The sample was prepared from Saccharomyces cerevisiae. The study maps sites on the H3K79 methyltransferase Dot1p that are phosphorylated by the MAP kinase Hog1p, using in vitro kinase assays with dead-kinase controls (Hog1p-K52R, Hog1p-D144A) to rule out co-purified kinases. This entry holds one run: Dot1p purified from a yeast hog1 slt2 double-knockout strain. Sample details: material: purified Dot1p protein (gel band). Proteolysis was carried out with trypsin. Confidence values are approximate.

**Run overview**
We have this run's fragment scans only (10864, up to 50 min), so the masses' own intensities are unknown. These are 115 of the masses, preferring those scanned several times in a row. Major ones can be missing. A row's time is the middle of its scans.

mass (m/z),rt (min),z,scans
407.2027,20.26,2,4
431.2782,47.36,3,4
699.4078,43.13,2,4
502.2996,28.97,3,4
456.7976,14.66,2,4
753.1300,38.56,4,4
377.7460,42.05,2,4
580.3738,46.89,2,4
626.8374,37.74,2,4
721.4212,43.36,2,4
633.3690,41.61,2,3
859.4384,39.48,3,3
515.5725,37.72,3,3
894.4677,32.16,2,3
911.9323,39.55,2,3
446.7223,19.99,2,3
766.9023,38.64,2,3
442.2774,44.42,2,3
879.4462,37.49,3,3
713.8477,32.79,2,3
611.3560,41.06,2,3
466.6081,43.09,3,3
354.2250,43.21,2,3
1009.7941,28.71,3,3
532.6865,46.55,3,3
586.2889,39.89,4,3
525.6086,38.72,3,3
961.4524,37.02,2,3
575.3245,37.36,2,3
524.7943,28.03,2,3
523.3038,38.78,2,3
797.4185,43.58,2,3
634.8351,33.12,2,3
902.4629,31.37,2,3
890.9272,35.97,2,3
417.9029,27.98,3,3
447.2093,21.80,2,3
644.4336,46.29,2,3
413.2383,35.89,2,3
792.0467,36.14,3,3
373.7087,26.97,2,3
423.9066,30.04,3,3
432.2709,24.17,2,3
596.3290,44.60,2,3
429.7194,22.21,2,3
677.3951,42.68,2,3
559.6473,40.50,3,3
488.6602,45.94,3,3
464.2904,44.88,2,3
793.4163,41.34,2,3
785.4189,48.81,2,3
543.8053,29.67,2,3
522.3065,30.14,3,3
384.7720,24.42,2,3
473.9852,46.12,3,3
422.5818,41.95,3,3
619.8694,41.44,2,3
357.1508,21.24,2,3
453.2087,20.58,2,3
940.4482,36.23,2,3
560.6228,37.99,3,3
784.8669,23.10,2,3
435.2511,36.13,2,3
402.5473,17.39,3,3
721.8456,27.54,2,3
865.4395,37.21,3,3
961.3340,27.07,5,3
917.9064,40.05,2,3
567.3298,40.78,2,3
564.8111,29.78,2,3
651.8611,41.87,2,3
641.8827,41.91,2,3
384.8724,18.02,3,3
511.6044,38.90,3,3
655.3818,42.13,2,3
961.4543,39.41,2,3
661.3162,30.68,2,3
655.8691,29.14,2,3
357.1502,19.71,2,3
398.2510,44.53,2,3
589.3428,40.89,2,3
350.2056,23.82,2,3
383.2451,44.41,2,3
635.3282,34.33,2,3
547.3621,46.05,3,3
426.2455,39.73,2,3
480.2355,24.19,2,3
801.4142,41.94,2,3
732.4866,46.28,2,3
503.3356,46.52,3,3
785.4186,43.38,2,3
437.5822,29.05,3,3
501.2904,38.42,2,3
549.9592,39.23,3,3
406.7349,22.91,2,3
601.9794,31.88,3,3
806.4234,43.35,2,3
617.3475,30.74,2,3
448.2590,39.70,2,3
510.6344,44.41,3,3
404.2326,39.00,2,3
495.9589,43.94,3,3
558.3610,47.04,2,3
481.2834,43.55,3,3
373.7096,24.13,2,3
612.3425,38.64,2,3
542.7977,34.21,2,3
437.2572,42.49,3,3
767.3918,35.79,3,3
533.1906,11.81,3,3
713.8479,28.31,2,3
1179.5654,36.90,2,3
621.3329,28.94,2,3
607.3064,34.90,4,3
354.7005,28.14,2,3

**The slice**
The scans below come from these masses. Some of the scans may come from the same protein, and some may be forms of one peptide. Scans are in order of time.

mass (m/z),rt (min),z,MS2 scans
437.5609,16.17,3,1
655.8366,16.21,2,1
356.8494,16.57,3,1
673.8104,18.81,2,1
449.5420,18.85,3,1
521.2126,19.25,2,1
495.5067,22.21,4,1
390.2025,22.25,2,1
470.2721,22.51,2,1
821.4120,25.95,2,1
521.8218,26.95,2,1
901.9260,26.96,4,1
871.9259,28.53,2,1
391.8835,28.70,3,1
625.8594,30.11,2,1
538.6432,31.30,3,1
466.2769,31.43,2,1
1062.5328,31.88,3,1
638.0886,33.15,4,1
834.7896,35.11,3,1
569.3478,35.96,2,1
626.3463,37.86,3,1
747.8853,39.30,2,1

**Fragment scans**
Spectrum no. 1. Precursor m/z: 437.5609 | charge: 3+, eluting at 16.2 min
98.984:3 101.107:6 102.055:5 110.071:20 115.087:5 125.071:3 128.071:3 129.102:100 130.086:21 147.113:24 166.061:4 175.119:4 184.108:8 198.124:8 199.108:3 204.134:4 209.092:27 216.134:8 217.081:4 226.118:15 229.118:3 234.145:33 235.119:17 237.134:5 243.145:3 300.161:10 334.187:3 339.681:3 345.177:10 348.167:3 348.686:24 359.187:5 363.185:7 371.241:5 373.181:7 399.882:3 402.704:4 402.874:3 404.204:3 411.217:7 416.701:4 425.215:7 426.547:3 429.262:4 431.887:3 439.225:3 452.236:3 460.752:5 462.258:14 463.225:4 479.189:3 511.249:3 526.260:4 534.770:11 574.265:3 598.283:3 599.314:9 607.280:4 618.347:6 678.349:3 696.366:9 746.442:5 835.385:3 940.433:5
Proposed peptide: NKKDEPHVESK (99%)
From: Putative transcription factor SEF1 (SEF1, P34228)
Fragment matches:
y1-18	129.102
y2	234.145
y1	147.113
y6^2+	348.686
y1-17	130.086
Imm-H	110.071
PH internal	235.119
b2-17	226.118
y4	462.258
y9^2+	534.770
y3-18	345.177
y5^2+	300.161
y5	599.314
y6	696.366
y2-18	216.134
b7^2+	425.215
y3	363.185
Imm-K	101.107
y8	940.433
b3	371.241
HV internal	237.134
Imm-E	102.055
b7-17^2+	416.701
y9-17^2+	526.260
ES internal	217.081
PHV internal	334.187
b2	243.145
b6-17^2+	348.167
prec-17^3+	431.887
VE internal	229.118
y7-18^2+	404.204
DEPH internal	479.189
y6-18	678.349
y6-18^2+	339.681
b5-17	598.283

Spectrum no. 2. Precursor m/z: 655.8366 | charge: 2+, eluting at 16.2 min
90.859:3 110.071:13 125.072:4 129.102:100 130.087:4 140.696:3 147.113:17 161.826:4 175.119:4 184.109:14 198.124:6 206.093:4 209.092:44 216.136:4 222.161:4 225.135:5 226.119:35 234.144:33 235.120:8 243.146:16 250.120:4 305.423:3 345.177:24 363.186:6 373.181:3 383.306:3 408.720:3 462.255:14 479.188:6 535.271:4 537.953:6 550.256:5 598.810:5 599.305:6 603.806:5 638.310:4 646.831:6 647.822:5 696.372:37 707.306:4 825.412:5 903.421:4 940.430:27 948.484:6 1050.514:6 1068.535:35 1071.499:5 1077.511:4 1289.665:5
The same neutral mass as scan 1, in a different charge state and at about the same time. The peaks in common include scan 1's b2, y1, y2, y3, y4, y5, y6 and y8.
Proposed peptide: NKKDEPHVESK (99%)
From: Putative transcription factor SEF1 (SEF1, P34228)
Fragment matches:
y1-18	129.102
y6	696.372
b2-17	226.119
y9	1068.535
y2	234.144
y8	940.430
y3-18	345.177
y1	147.113
b2	243.146
y4	462.255
Imm-H	110.071
PH internal	235.120
prec-18^2+	646.831
y3	363.186
y5	599.305
b8	948.484
y9-18	1050.514
DEPH internal	479.188
y7	825.412
y10^2+	598.810
b2-18	225.135
b9	1077.511
y2-18	216.136
y1-17	130.087

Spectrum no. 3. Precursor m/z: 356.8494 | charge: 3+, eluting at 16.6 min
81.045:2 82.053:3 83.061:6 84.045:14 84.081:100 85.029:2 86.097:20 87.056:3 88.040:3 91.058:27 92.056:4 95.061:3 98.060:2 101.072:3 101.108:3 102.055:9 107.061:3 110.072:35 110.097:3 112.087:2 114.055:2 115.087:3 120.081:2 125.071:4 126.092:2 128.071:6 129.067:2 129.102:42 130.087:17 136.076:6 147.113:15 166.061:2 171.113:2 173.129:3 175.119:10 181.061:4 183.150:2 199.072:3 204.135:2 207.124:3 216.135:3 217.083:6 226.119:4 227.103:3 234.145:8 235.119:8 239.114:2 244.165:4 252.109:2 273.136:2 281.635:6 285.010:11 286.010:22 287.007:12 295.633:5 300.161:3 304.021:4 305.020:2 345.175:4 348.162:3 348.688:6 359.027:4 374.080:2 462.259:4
Against scan 2, the neutral mass is about 242.13 Da lighter. Recurring here: that scan's y1, y2 and y4.
Proposed peptide: KDEPHVESK (99%)
From: Putative transcription factor SEF1 (SEF1, P34228)
Fragment matches:
Imm-K-17	84.081
y1-18	129.102
Imm-H	110.072
y1-17	130.087
y1	147.113
Imm-E-18	84.045
Imm-E	102.055
y2	234.145
y6^2+	348.688
b5-17^2+	295.633
y4	462.259
b2-18	226.119
a3	345.175
y5^2+	300.161
a1	101.108
b2-17	227.103
Imm-D	88.040
a2	216.135
b2-17^2+	114.055

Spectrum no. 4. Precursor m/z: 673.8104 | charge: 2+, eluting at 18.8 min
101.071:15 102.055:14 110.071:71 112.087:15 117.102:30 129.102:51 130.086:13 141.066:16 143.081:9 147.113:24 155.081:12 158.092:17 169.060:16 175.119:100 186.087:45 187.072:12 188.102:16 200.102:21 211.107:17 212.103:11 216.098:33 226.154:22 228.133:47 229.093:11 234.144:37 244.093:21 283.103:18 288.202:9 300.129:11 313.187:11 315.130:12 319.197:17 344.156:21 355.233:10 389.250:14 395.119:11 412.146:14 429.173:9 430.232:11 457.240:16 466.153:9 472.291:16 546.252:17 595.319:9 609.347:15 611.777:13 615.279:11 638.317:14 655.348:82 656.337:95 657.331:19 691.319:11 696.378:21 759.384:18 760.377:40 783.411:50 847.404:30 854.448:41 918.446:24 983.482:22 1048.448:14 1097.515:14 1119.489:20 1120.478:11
Proposed peptide: ANNEASSHM(+15.99)TLR (99%)
From: Putative transcription factor SEF1 (SEF1, P34228)
Fragment matches:
y1	175.119
Imm-H	110.071
y7-64	783.411
b2	186.087
y8-64	854.448
y6	760.377
y7	847.404
y8	918.446
y6-64	696.378
b3-17	283.103
a2	158.092
b2-17	169.060
y4-64	472.291
Imm-R-17	112.087
y5-64	609.347
b4-17	412.146
Imm-E	102.055
y3	389.250
NEA internal	315.130
b3	300.129
b4	429.173
y2	288.202

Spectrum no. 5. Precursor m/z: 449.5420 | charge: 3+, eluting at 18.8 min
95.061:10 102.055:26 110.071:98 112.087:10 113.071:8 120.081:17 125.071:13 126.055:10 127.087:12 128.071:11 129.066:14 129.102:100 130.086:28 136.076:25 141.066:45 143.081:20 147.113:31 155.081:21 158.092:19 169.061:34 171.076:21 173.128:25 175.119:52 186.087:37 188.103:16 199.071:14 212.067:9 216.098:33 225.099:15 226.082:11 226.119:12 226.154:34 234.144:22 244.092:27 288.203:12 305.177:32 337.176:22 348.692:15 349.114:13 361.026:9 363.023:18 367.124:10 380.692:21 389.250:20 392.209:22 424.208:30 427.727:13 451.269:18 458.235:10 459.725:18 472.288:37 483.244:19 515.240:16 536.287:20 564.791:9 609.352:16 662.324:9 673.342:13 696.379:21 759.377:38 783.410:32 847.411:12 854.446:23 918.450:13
The same neutral mass as scan 4, in a different charge state and at about the same time. Recurring here: scan 4's b2, y1, y2, y3, y7 and y8.
Proposed peptide: ANNEASSHM(+15.99)TLR (99%)
From: Putative transcription factor SEF1 (SEF1, P34228)
Fragment matches:
Imm-H	110.071
y1	175.119
b2	186.087
y4-64	472.288
b2-17	169.061
y5-64^2+	305.177
y7-64	783.410
y7^2+	424.208
Imm-E	102.055
y8-64	854.446
y7-64^2+	392.209
y5^2+	337.176
y6-64	696.379
y6^2+	380.692
y3	389.250
y4	536.287
a2	158.092
y8^2+	459.725
y9-18^2+	515.240
y6-64^2+	348.692
y8	918.450
y5	673.342
y8-64^2+	427.727
y7	847.411
y2	288.203
Imm-R-17	112.087

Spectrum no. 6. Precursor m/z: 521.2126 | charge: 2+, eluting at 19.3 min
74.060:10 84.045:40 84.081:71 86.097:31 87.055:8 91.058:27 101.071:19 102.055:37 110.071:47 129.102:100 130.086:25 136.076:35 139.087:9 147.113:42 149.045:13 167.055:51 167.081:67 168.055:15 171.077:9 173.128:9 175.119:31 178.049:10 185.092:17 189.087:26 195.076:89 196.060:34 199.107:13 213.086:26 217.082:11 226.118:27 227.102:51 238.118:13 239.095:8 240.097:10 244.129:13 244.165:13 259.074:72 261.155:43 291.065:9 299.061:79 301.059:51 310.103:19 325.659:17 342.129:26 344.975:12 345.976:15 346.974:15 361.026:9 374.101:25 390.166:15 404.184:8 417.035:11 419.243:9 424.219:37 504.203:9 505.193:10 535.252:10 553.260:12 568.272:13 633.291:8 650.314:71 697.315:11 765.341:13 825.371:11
Proposed peptide: EM(+15.99)DPEYNK (99%)
From: Putative transcription factor SEF1 (SEF1, P34228)
Fragment matches:
y1-18	129.102
b2-18	259.074
Imm-K-17	84.081
y5	650.314
y2	261.155
y1	147.113
Imm-E-18	84.045
y3	424.219
a1	102.055
Imm-Y	136.076
b2-64	213.086
DPE internal	342.129
b3-18	374.101
y1-17	130.086
y5^2+	325.659
PEY internal	390.166
y6	765.341
y2-17	244.129
y4	553.260
DPEY internal	505.193
y4-18	535.252
y5-17	633.291
Imm-N	87.055

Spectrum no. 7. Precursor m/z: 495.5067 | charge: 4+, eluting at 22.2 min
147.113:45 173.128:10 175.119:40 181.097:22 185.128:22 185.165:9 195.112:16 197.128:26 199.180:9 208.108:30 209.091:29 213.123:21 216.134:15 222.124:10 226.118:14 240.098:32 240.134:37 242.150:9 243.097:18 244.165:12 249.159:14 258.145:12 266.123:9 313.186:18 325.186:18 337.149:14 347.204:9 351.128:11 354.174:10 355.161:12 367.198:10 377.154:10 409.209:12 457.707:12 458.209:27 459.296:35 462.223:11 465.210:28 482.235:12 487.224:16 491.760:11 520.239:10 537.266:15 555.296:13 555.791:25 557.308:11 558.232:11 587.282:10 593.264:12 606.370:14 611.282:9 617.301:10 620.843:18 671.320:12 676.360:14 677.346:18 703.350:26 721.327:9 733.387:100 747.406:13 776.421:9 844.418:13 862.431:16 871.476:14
Proposed peptide: QPEQQQLQQHQFPSKK (99%)
From: Putative transcription factor SEF1 (SEF1, P34228)
Fragment matches:
y1	147.113
y4	459.296
b2-18	208.108
b2-17	209.091
b4-18	465.210
y9-17^2+	555.791
y10^2+	620.843
PSK internal	313.186
b3-18	337.149
b2	226.118
y7	871.476
y11-17^2+	676.360
y9-18^2+	555.296
b3	355.161
b5-18	593.264
y8-17^2+	491.760
b6-18	721.327
b5	611.282

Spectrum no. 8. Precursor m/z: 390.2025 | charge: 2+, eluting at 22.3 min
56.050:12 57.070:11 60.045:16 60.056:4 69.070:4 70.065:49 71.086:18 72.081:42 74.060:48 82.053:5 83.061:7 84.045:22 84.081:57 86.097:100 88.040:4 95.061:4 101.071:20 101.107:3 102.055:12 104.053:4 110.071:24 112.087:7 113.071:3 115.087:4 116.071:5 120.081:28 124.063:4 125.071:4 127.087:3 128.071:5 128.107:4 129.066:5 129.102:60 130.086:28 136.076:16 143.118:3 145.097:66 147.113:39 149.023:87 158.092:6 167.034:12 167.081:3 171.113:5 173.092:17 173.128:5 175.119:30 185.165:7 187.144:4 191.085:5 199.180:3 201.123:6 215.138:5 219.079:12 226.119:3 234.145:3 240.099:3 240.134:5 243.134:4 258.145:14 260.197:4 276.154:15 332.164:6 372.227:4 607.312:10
Proposed peptide: TASMLEK (35%)
From: Putative transcription factor SEF1 (SEF1, P34228), if the peptide is right
Fragment matches:
Imm-L/I	86.097
a2	145.097
y1-18	129.102
Imm-K-17	84.081
a1	74.060
y1	147.113
y1-17	130.086
Imm-E-18	84.045
b2	173.092
Imm-S	60.045
y2	276.154
y2-18	258.145
Imm-E	102.055
y5	607.312
SML internal	332.164
Imm-M	104.053
Imm-K	101.107

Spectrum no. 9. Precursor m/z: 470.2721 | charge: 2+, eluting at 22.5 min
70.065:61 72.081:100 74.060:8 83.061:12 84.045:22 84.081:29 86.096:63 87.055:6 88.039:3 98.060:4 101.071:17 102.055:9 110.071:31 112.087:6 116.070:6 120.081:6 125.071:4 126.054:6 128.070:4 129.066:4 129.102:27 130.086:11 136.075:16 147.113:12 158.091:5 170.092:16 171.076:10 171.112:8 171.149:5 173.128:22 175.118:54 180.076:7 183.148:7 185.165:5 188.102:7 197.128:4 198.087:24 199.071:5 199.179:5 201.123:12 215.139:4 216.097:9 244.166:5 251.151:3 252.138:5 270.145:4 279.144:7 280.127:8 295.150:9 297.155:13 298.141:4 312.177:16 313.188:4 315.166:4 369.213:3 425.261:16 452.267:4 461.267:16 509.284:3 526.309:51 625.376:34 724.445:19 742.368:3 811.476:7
Proposed peptide: QSVVTIHR (99%)
From: Putative transcription factor SEF1 (SEF1, P34228)
Fragment matches:
Imm-V	72.081
Imm-L/I	86.096
y1	175.118
y4	526.309
y5	625.376
Imm-H	110.071
b2-18	198.087
VT-28 internal	173.128
Imm-Q-17	84.045
y6	724.445
a1	101.071
y2	312.177
y3	425.261
prec-18^2+	461.267
b3-18	297.155
VT internal	201.123
b2	216.097
y2-17	295.150
Imm-T	74.060
y7	811.476
a2	188.102
Imm-R-17	112.087
y1-17	158.091
b2-17	199.071
b3	315.166
y5^2+	313.188
b3-17	298.141
TI-18 internal	197.128
TI internal	215.139
y4-17	509.284
IH internal	251.151

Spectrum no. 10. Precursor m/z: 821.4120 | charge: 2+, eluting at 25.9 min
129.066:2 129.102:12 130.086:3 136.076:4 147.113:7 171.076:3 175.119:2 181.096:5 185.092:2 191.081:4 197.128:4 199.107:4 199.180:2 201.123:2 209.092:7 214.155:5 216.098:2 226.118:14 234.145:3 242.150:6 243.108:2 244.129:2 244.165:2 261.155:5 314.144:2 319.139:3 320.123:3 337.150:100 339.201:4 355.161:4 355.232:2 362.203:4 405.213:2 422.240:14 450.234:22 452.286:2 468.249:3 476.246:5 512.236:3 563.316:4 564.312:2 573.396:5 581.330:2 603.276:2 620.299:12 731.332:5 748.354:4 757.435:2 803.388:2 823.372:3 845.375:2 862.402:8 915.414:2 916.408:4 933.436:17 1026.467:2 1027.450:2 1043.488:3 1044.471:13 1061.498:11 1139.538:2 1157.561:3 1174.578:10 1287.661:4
Proposed peptide: EPQLLQANQGSNTNK (99%)
From: Putative transcription factor SEF1 (SEF1, P34228)
Fragment matches:
b3-18	337.150
b4-18	450.234
y9	933.436
PQ internal	226.118
y10-17	1044.471
y1-18	129.102
y6	620.299
y10	1061.498
y11	1174.578
y8	862.402
b2-18	209.092
y1	147.113
QL internal	242.150
QL-28 internal	214.155
y7-17	731.332
y2	261.155
y4	476.246
PQL internal	339.201
y3	362.203
b5-18	563.316
y12	1287.661
b3	355.161
y7	748.354
a2	199.107
y9-17	916.408
b4	468.249
y10-18	1043.488
y1-17	130.086
y11-17	1157.561
y8-17	845.375
NT internal	216.098
QLL internal	355.232
QAN internal	314.144
y2-17	244.129
b5	581.330
NQ internal	243.108
y6-17	603.276
PQLL internal	452.286

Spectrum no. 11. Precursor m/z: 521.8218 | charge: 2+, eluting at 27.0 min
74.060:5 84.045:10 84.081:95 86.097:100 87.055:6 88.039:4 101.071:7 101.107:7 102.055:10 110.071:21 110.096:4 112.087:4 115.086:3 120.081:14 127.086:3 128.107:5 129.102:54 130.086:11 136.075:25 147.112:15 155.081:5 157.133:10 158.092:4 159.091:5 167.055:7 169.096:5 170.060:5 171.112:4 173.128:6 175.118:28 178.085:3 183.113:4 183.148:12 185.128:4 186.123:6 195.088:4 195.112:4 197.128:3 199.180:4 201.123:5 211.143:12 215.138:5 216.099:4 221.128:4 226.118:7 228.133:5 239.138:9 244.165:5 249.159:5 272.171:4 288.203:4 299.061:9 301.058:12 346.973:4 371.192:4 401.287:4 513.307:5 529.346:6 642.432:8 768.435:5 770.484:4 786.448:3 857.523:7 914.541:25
Proposed peptide: KGSQLQLLR (99%)
From: Putative transcription factor SEF1 (SEF1, P34228)
Fragment matches:
Imm-L/I	86.097
Imm-K-17	84.081
y1	175.118
y8	914.541
Imm-Q-17	84.045
y5	642.432
y7	857.523
Imm-Q	101.071
a1	101.107
y4	529.346
b2	186.123
b2-17	169.096
prec-17^2+	513.307
y1-17	158.092
y2	288.203
Imm-R-17	112.087
y3	401.287
y6	770.484

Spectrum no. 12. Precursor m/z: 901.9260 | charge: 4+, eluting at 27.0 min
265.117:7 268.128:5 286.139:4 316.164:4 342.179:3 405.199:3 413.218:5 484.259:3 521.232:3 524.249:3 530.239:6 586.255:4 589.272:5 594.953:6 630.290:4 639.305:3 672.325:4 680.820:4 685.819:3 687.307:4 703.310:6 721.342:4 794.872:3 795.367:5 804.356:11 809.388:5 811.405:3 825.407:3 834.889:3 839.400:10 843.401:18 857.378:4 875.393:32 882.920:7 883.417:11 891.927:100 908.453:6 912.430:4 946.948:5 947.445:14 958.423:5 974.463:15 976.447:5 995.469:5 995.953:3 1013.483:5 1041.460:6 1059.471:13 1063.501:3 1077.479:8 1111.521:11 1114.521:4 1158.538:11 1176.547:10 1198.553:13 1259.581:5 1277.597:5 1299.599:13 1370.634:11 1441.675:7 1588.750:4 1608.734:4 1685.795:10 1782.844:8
Proposed peptide: TYSPHTTSTTVTTTTNQPPFAATSHVATNNNADR (99%)
From: Putative transcription factor SEF1 (SEF1, P34228)
Fragment matches:
y17^2+	891.927
b8	875.393
y16^2+	843.401
y9	974.463
y18-17^2+	947.445
b10-18	1059.471
y12	1299.599
y11	1198.553
y13	1370.634
y7	804.356
y10	1111.521
y17-17^2+	883.417
b11-18	1158.538
b11	1176.547
y16	1685.795
b10	1077.479
y17	1782.844
b2	265.117
y14	1441.675
y17-18^2+	882.920
y6	703.310
y17^3+	594.953
b10-18^2+	530.239
y15^2+ 13C	795.367
b12-18	1259.581
b12	1277.597
PPFA internal	413.218
y18-18^2+	946.948
y5	589.272
b9-18	958.423
b8-18	857.378
PFA internal	316.164
b6	687.307
y14^2+	721.342
b13-18^2+	680.820
b5	586.255
y15	1588.750
TTTT internal	405.199
PHTTS internal	524.249
y20^2+	1063.501
y13^2+	685.819
PPF internal	342.179
y16-17^2+	834.889
b12^2+	639.305
y15^2+	794.872

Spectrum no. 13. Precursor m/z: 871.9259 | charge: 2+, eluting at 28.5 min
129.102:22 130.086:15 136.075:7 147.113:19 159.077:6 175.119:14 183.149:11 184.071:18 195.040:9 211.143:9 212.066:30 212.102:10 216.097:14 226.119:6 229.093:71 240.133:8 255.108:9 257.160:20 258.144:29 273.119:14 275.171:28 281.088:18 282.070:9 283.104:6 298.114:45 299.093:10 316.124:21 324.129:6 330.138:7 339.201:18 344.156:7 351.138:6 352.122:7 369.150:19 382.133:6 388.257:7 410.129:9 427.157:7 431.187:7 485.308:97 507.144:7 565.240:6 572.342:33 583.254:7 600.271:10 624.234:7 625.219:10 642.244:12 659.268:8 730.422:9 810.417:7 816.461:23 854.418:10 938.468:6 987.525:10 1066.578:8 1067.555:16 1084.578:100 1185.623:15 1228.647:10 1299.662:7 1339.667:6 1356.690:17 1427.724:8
Proposed peptide: NNSAGNTPNGPFSPIQK (99%)
From: Putative transcription factor SEF1 (SEF1, P34228)
Fragment matches:
y10	1084.578
y4	485.308
b2	229.093
b3-18	298.114
y5	572.342
b2-17	212.066
y2-17	258.144
y2	275.171
y7	816.461
y1-18	129.102
b3	316.124
y2-18	257.160
y1	147.113
b4-18	369.150
PIQ internal	339.201
y13	1356.690
y10-17	1067.555
y11	1185.623
y1-17	130.086
NT internal	216.097
NSA internal	273.119
b7-17	642.244
PI-28 internal	183.149
y9	987.525
PN internal	212.102
PI internal	211.143
NSA-18 internal	255.108
y14	1427.724
b7	659.268
AGNT internal	344.156
NSAG internal	330.138
y12	1299.662
b5-17	427.157
y3	388.257
SA internal	159.077
y13-17	1339.667

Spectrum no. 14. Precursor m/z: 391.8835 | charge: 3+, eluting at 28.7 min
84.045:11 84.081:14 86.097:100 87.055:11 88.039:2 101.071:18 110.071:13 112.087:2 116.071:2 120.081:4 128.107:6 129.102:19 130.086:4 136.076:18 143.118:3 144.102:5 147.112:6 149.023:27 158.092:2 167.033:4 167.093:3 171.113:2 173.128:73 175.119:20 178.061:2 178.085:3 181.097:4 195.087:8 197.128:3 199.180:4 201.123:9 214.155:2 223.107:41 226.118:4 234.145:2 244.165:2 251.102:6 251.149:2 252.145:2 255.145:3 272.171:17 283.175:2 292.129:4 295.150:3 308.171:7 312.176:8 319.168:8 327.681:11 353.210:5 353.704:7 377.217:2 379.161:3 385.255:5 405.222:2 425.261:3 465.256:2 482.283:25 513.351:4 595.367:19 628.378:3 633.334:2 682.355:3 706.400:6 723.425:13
Proposed peptide: SLSYQLGLHR (99%)
From: Putative transcription factor SEF1 (SEF1, P34228)
Fragment matches:
Imm-L/I	86.097
a2	173.128
SY-28 internal	223.107
y4	482.283
y1	175.119
y5	595.367
Imm-Y	136.076
Imm-Q	101.071
Imm-H	110.071
y6	723.425
Imm-Q-17	84.045
b2	201.123
y2	312.176
GLH internal	308.171
y6-17^2+	353.704
y6-17	706.400
SY internal	251.102
YQ internal	292.129
SYQ internal	379.161
y3	425.261
y2-17	295.150
LG-28 internal	143.118
LH internal	251.149
LG internal	171.113
Imm-R-17	112.087
y1-17	158.092
y4-17	465.256

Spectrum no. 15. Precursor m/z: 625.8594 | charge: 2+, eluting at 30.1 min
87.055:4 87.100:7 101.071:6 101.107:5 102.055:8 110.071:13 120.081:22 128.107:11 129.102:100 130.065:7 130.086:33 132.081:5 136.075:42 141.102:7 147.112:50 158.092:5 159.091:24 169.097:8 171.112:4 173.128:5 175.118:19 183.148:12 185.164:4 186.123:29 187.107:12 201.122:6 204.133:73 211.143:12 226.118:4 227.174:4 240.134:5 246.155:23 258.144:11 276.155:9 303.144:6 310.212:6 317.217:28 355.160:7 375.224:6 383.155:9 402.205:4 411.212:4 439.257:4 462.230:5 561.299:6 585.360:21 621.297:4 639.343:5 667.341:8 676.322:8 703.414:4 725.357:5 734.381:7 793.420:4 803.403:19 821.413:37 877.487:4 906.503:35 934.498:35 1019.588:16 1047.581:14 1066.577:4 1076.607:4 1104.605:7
Proposed peptide: YRAETLSILGK (99%)
From: Putative transcription factor SEF1 (SEF1, P34228)
Fragment matches:
y1-18	129.102
y2	204.133
y1	147.112
Imm-Y	136.075
b7	821.413
b8	934.498
a8	906.503
y1-17	130.086
y2-18	186.123
y3	317.217
b7-18	803.403
a9	1019.588
b9	1047.581
y2-17	187.107
Imm-E	102.055
b6	734.381
b10	1104.605
b2-17	303.144
LS internal	201.122
LS-28 internal	173.128
Imm-K	101.107
IL internal	227.174
LG internal	171.112
a7	793.420
b7-18^2+	402.205
b5	621.297
b7^2+	411.212
a10	1076.607

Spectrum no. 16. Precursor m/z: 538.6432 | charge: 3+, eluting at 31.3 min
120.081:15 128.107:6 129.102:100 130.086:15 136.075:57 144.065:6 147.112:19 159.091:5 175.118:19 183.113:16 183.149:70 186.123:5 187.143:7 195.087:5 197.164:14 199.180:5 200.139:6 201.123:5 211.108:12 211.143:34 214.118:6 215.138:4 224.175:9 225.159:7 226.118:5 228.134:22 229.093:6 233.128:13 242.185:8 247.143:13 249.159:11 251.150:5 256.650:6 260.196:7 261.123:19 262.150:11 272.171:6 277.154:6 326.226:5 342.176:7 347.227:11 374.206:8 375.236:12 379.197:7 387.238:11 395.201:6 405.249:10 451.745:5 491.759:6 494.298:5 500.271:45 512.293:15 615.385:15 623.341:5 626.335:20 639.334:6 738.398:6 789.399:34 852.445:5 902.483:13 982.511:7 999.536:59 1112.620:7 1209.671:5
Proposed peptide: KLYPLPLYNHISR (99%)
From: Putative transcription factor SEF1 (SEF1, P34228)
Fragment matches:
PL-28 internal	183.149
y8	999.536
Imm-Y	136.075
y8^2+	500.271
PL internal	211.143
y6	789.399
y5	626.335
y1	175.118
YP internal	261.123
IS-18 internal	183.113
b5	615.385
y4	512.293
y7	902.483
YP-28 internal	233.128
y3	375.236
b3-18	387.238
y2	262.150
LY-28 internal	249.159
b3	405.249
b2-18	224.175
LYP internal	374.206
b2	242.185
y8-17	982.511
y9	1112.620
b2-17	225.159
y8-17^2+	491.759
LY internal	277.154
y4^2+	256.650
y6^2+	395.201
y7^2+	451.745
y10	1209.671
IS internal	201.123
HI internal	251.150

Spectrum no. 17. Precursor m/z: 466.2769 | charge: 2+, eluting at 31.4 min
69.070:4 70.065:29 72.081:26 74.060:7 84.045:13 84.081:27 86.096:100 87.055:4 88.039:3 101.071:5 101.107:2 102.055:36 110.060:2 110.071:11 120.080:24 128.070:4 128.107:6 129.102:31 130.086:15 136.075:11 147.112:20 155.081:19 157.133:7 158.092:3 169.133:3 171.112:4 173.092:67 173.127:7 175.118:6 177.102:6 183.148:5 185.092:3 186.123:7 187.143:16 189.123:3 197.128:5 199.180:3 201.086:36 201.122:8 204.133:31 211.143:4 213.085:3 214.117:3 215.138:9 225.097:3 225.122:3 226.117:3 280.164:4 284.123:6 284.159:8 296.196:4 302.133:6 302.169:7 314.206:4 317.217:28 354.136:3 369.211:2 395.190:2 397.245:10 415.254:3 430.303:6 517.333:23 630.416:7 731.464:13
Compared with scan 15, this peptide measures about 319.17 Da lighter. Recurring here: scan 15's y1, y2 and y3. Shifted by that mass: scan 15's b5 to 302.133 (b3 here).
Proposed peptide: AETLSILGK (99%)
From: Putative transcription factor SEF1 (SEF1, P34228)
Fragment matches:
Imm-L/I	86.096
a2	173.092
Imm-E	102.055
b2	201.086
y1-18	129.102
y2	204.133
y3	317.217
Imm-K-17	84.081
y5	517.333
y1	147.112
TL-28 internal	187.143
y1-17	130.086
Imm-E-18	84.045
y7	731.464
TL internal	215.138
LS internal	201.122
TLS-18 internal	284.159
y6	630.416
Imm-T	74.060
LS-28 internal	173.127
TLS internal	302.169
y2-18	186.123
b3-18	284.123
b3	302.133
y4	430.303
TL-18 internal	197.128
LSI-18 internal	296.196
LSI internal	314.206
LG internal	171.112
TLSI internal	415.254
Imm-K	101.107

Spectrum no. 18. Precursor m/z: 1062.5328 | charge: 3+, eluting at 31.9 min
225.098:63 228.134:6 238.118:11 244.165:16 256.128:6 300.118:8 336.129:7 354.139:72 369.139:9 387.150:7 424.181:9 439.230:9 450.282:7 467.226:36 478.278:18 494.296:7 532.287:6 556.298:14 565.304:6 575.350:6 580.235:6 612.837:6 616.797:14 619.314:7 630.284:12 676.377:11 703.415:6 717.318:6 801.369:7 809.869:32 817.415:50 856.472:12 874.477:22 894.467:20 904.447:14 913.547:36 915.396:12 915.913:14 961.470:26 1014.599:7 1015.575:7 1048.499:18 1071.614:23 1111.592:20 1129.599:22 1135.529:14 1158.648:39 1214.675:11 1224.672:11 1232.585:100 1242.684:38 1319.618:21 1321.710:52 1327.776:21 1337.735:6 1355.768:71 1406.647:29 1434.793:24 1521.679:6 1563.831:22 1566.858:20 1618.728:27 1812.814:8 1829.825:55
Proposed peptide: LNLHPTPTPGTIIPNPDSSPSSGSPTSSAAQR isolated at M+1 (99%)
From: Putative transcription factor SEF1 (SEF1, P34228)
Fragment matches:
y13	1232.585
b13	1355.768
y19	1829.825
y8	817.415
b12	1242.684
y17^2+	809.869
y15	1406.647
y17	1618.728
y10	961.470
b8	874.477
b11	1129.599
y14	1319.618
a13	1327.776
b15	1566.858
b11-18	1111.592
y11	1048.499
b4	478.278
b11-18^2+	556.298
y12	1135.529
y9	904.447
y13^2+	616.797
b8-18	856.472
TPG-18 internal	238.118
b6	676.377
b12-18	1224.672
PNPD internal	424.181
PDS internal	300.118
a4	450.282
PDSS internal	387.150
y6	619.314
y5	532.287
b2	228.134
TPG internal	256.128
b11^2+	565.304
y16	1521.679
b12-18^2+	612.837

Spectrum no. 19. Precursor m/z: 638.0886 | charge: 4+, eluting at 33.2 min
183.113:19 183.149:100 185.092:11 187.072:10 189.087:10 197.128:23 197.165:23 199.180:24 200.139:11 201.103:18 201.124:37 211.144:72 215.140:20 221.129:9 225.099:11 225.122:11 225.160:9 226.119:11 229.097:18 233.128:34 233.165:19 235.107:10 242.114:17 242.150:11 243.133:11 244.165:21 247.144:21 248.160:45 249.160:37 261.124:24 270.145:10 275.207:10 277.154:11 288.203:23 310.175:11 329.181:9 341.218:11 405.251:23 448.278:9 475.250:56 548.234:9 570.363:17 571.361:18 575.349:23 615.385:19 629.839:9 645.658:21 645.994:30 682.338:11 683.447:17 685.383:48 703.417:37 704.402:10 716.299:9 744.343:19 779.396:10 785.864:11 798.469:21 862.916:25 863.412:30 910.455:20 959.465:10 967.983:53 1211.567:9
Compared with scan 16, the neutral mass is about 935.42 Da heavier. Shared peaks include that scan's b3 and b5. Shifted by that mass, divided by the ion's charge: scan 16's y6^2+ to 862.916 (y14^2+ here), y8^2+ to 967.983 (y16^2+ here).
Proposed peptide: KLYPLPLYNHISRDDFETVTK (90%)
From: Putative transcription factor SEF1 (SEF1, P34228)
Fragment matches:
y16^2+	967.983
y2	248.160
y14^2+ 13C	863.412
y16^3+ 13C	645.994
y14^2+	862.916
b3	405.251
y16^3+	645.658
y15-18^2+	910.455
b5	615.385
y16-17^2+	959.465
b2-17	225.160
y4	448.278

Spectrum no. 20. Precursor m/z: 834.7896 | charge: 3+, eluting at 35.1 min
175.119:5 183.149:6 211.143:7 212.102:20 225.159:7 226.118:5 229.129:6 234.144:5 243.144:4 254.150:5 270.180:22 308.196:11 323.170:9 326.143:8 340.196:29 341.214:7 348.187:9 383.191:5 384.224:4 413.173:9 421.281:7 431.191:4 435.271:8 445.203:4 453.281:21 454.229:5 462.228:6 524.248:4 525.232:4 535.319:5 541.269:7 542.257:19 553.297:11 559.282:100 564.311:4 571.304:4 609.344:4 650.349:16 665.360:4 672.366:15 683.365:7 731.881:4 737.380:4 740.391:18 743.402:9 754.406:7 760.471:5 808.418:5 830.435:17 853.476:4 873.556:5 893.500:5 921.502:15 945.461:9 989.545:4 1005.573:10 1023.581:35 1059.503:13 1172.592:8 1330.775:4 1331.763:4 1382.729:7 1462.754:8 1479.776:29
Proposed peptide: GLVATEPNKLPPLLNDSALPNNSK (99%)
From: Putative transcription factor SEF1 (SEF1, P34228)
Fragment matches:
y5	559.282
b10	1023.581
y14	1479.776
PNK internal	340.196
b3	270.180
PNKL internal	453.281
PN internal	212.102
y5-17	542.257
y14^2+	740.391
y8	830.435
b7-18	650.349
y6	672.366
y10	1059.503
LPP internal	308.196
b6-18	553.297
b10-18	1005.573
y3	348.187
y9	945.461
y7	743.402
PNNS internal	413.173
y11	1172.592
PNN internal	326.143
y14-17	1462.754
y13	1382.729
LPPL internal	421.281
y5-18	541.269
LP internal	211.143
b4	341.214
y4	462.228
LP-28 internal	183.149
PPLLN internal	535.319
y2	234.144
b6	571.304
y14-17^2+	731.881
b12^2+	609.344
NK internal	243.144
y4-17	445.203
b13	1330.775

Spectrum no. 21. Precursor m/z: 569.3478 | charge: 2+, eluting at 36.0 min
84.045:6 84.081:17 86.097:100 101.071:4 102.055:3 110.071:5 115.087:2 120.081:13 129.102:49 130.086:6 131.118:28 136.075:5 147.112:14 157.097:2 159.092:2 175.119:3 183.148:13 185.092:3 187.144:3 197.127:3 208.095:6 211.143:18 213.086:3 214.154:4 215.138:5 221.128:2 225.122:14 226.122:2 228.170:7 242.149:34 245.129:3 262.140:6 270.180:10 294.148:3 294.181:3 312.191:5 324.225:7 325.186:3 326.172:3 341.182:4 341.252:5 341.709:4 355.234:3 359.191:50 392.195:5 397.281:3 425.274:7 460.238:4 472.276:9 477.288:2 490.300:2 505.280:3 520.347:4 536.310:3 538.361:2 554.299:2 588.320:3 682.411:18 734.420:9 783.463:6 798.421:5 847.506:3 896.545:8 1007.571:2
Proposed peptide: LQLTPLLPDK (99%)
From: Putative transcription factor SEF1 (SEF1, P34228)
Fragment matches:
Imm-L/I	86.097
y3	359.191
y1-18	129.102
b2	242.149
y6	682.411
PL internal	211.143
Imm-K-17	84.081
b2-17	225.122
y1	147.112
PL-28 internal	183.148
y4	472.276
y8	896.545
PLL internal	324.225
LTPL internal	425.274
y1-17	130.086
y2	262.140
Imm-Q-17	84.045
y7	783.463
LT internal	215.138
LTP internal	312.191
Imm-Q	101.071
a2	214.154
y3-18	341.182
y6^2+	341.709
PD internal	213.086
PD-28 internal	185.092
LTP-18 internal	294.181
LT-18 internal	197.127
b3	355.234
LPD internal	326.172
b5-17	536.310
LT-28 internal	187.144
y9-17	1007.571

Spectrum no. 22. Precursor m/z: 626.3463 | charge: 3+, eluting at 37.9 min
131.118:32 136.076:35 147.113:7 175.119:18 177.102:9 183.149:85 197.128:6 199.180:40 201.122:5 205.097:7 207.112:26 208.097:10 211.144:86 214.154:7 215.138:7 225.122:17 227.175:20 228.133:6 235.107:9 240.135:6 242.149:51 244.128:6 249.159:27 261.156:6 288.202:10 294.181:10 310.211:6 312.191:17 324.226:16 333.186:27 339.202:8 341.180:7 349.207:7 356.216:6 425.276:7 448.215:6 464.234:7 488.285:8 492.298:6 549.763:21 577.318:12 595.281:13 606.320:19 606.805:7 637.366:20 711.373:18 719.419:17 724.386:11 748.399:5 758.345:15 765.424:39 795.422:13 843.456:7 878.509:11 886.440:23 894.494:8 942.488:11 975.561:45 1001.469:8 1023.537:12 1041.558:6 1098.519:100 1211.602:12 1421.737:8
Compared with scan 21, the neutral mass is about 739.34 Da heavier. The peaks in common include that scan's b2. Moved by the same mass: that scan's y1 to 886.440 (y7 here), y2 to 1001.469 (y8 here), y3 to 1098.519 (y9 here), y4 to 1211.602 (y10 here), y6 to 1421.737 (y12 here).
Proposed peptide: LQLTPLLPDKYFDSAR (99%)
From: Putative transcription factor SEF1 (SEF1, P34228)
Fragment matches:
y9	1098.519
b2	242.149
Imm-Y	136.076
y3	333.186
y7	886.440
y9^2+	549.763
y1	175.119
y12^2+	711.373
b2-17	225.122
LTP internal	312.191
PLL internal	324.226
y6	758.345
y5	595.281
y10	1211.602
LTP-18 internal	294.181
y12	1421.737
y8	1001.469
LTPL internal	425.276
PDK internal	341.180
a2	214.154
y4	448.215

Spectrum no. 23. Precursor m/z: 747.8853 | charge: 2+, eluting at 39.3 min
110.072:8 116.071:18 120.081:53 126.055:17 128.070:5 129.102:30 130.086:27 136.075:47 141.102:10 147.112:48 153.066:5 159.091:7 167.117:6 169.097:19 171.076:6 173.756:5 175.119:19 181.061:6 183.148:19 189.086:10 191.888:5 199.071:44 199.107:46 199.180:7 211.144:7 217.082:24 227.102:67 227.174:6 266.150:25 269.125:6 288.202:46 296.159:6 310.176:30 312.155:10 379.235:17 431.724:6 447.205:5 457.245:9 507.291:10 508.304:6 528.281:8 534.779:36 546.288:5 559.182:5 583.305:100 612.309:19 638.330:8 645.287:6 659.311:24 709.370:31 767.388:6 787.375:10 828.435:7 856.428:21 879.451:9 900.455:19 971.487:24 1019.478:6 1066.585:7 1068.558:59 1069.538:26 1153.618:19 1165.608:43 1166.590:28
Proposed peptide: ESLPPALQMAFYK (99%)
From: Putative transcription factor SEF1 (SEF1, P34228)
Fragment matches:
y10^2+	583.305
y9	1068.558
Imm-F	120.081
y1	147.112
Imm-Y	136.075
b2-18	199.071
y10	1165.608
y9^2+	534.779
y1-18	129.102
y2	310.176
y1-17	130.086
PPA internal	266.150
y5	659.311
b2	217.082
y8	971.487
PA internal	169.097
y7	900.455
LP-28 internal	183.148
LPPA internal	379.235
PA-28 internal	141.102
a2	189.086
y6	787.375
b3-18	312.155
PPALQ internal	507.291
y3	457.245
PPALQM internal	638.330
y4	528.281
LP internal	211.144

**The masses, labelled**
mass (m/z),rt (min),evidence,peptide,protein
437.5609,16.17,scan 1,NKKDEPHVESK,SEF1
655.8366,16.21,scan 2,NKKDEPHVESK,SEF1
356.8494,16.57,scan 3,KDEPHVESK,SEF1
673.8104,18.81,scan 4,ANNEASSHM(+15.99)TLR,SEF1
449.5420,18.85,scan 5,ANNEASSHM(+15.99)TLR,SEF1
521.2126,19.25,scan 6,EM(+15.99)DPEYNK,SEF1
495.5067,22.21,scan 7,QPEQQQLQQHQFPSKK,SEF1
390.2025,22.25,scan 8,TASMLEK (only a guess),"SEF1, if the peptide is right"
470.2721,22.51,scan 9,QSVVTIHR,SEF1
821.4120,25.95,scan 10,EPQLLQANQGSNTNK,SEF1
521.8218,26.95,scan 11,KGSQLQLLR,SEF1
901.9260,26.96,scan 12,TYSPHTTSTTVTTTTNQPPFAATSHVATNNNADR,SEF1
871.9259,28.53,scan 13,NNSAGNTPNGPFSPIQK,SEF1
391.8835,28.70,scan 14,SLSYQLGLHR,SEF1
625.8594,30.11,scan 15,YRAETLSILGK,SEF1
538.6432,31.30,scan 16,KLYPLPLYNHISR,SEF1
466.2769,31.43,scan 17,AETLSILGK,SEF1
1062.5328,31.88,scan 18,LNLHPTPTPGTIIPNPDSSPSSGSPTSSAAQR isolated at M+1,SEF1
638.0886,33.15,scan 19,KLYPLPLYNHISRDDFETVTK,SEF1
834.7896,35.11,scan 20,GLVATEPNKLPPLLNDSALPNNSK,SEF1
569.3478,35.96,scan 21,LQLTPLLPDK,SEF1
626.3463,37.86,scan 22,LQLTPLLPDKYFDSAR,SEF1
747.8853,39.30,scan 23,ESLPPALQMAFYK,SEF1

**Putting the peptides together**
- Scans 1, 2, 3, 4, 5, 6, 7, 9, 10, 11, 12, 13, 14, 15, 16, 17, 18, 19, 20, 21, 22 and 23: 20 peptides of Putative transcription factor SEF1 (SEF1, P34228). These scans cover residues 22-37, 97-105, 142-173, 186-200, 203-214, 224-311, 455-464, 543-553, 592-602, 692-715, 786-793 and 824-844 of its 1148 residues. Scan 8 may belong here too.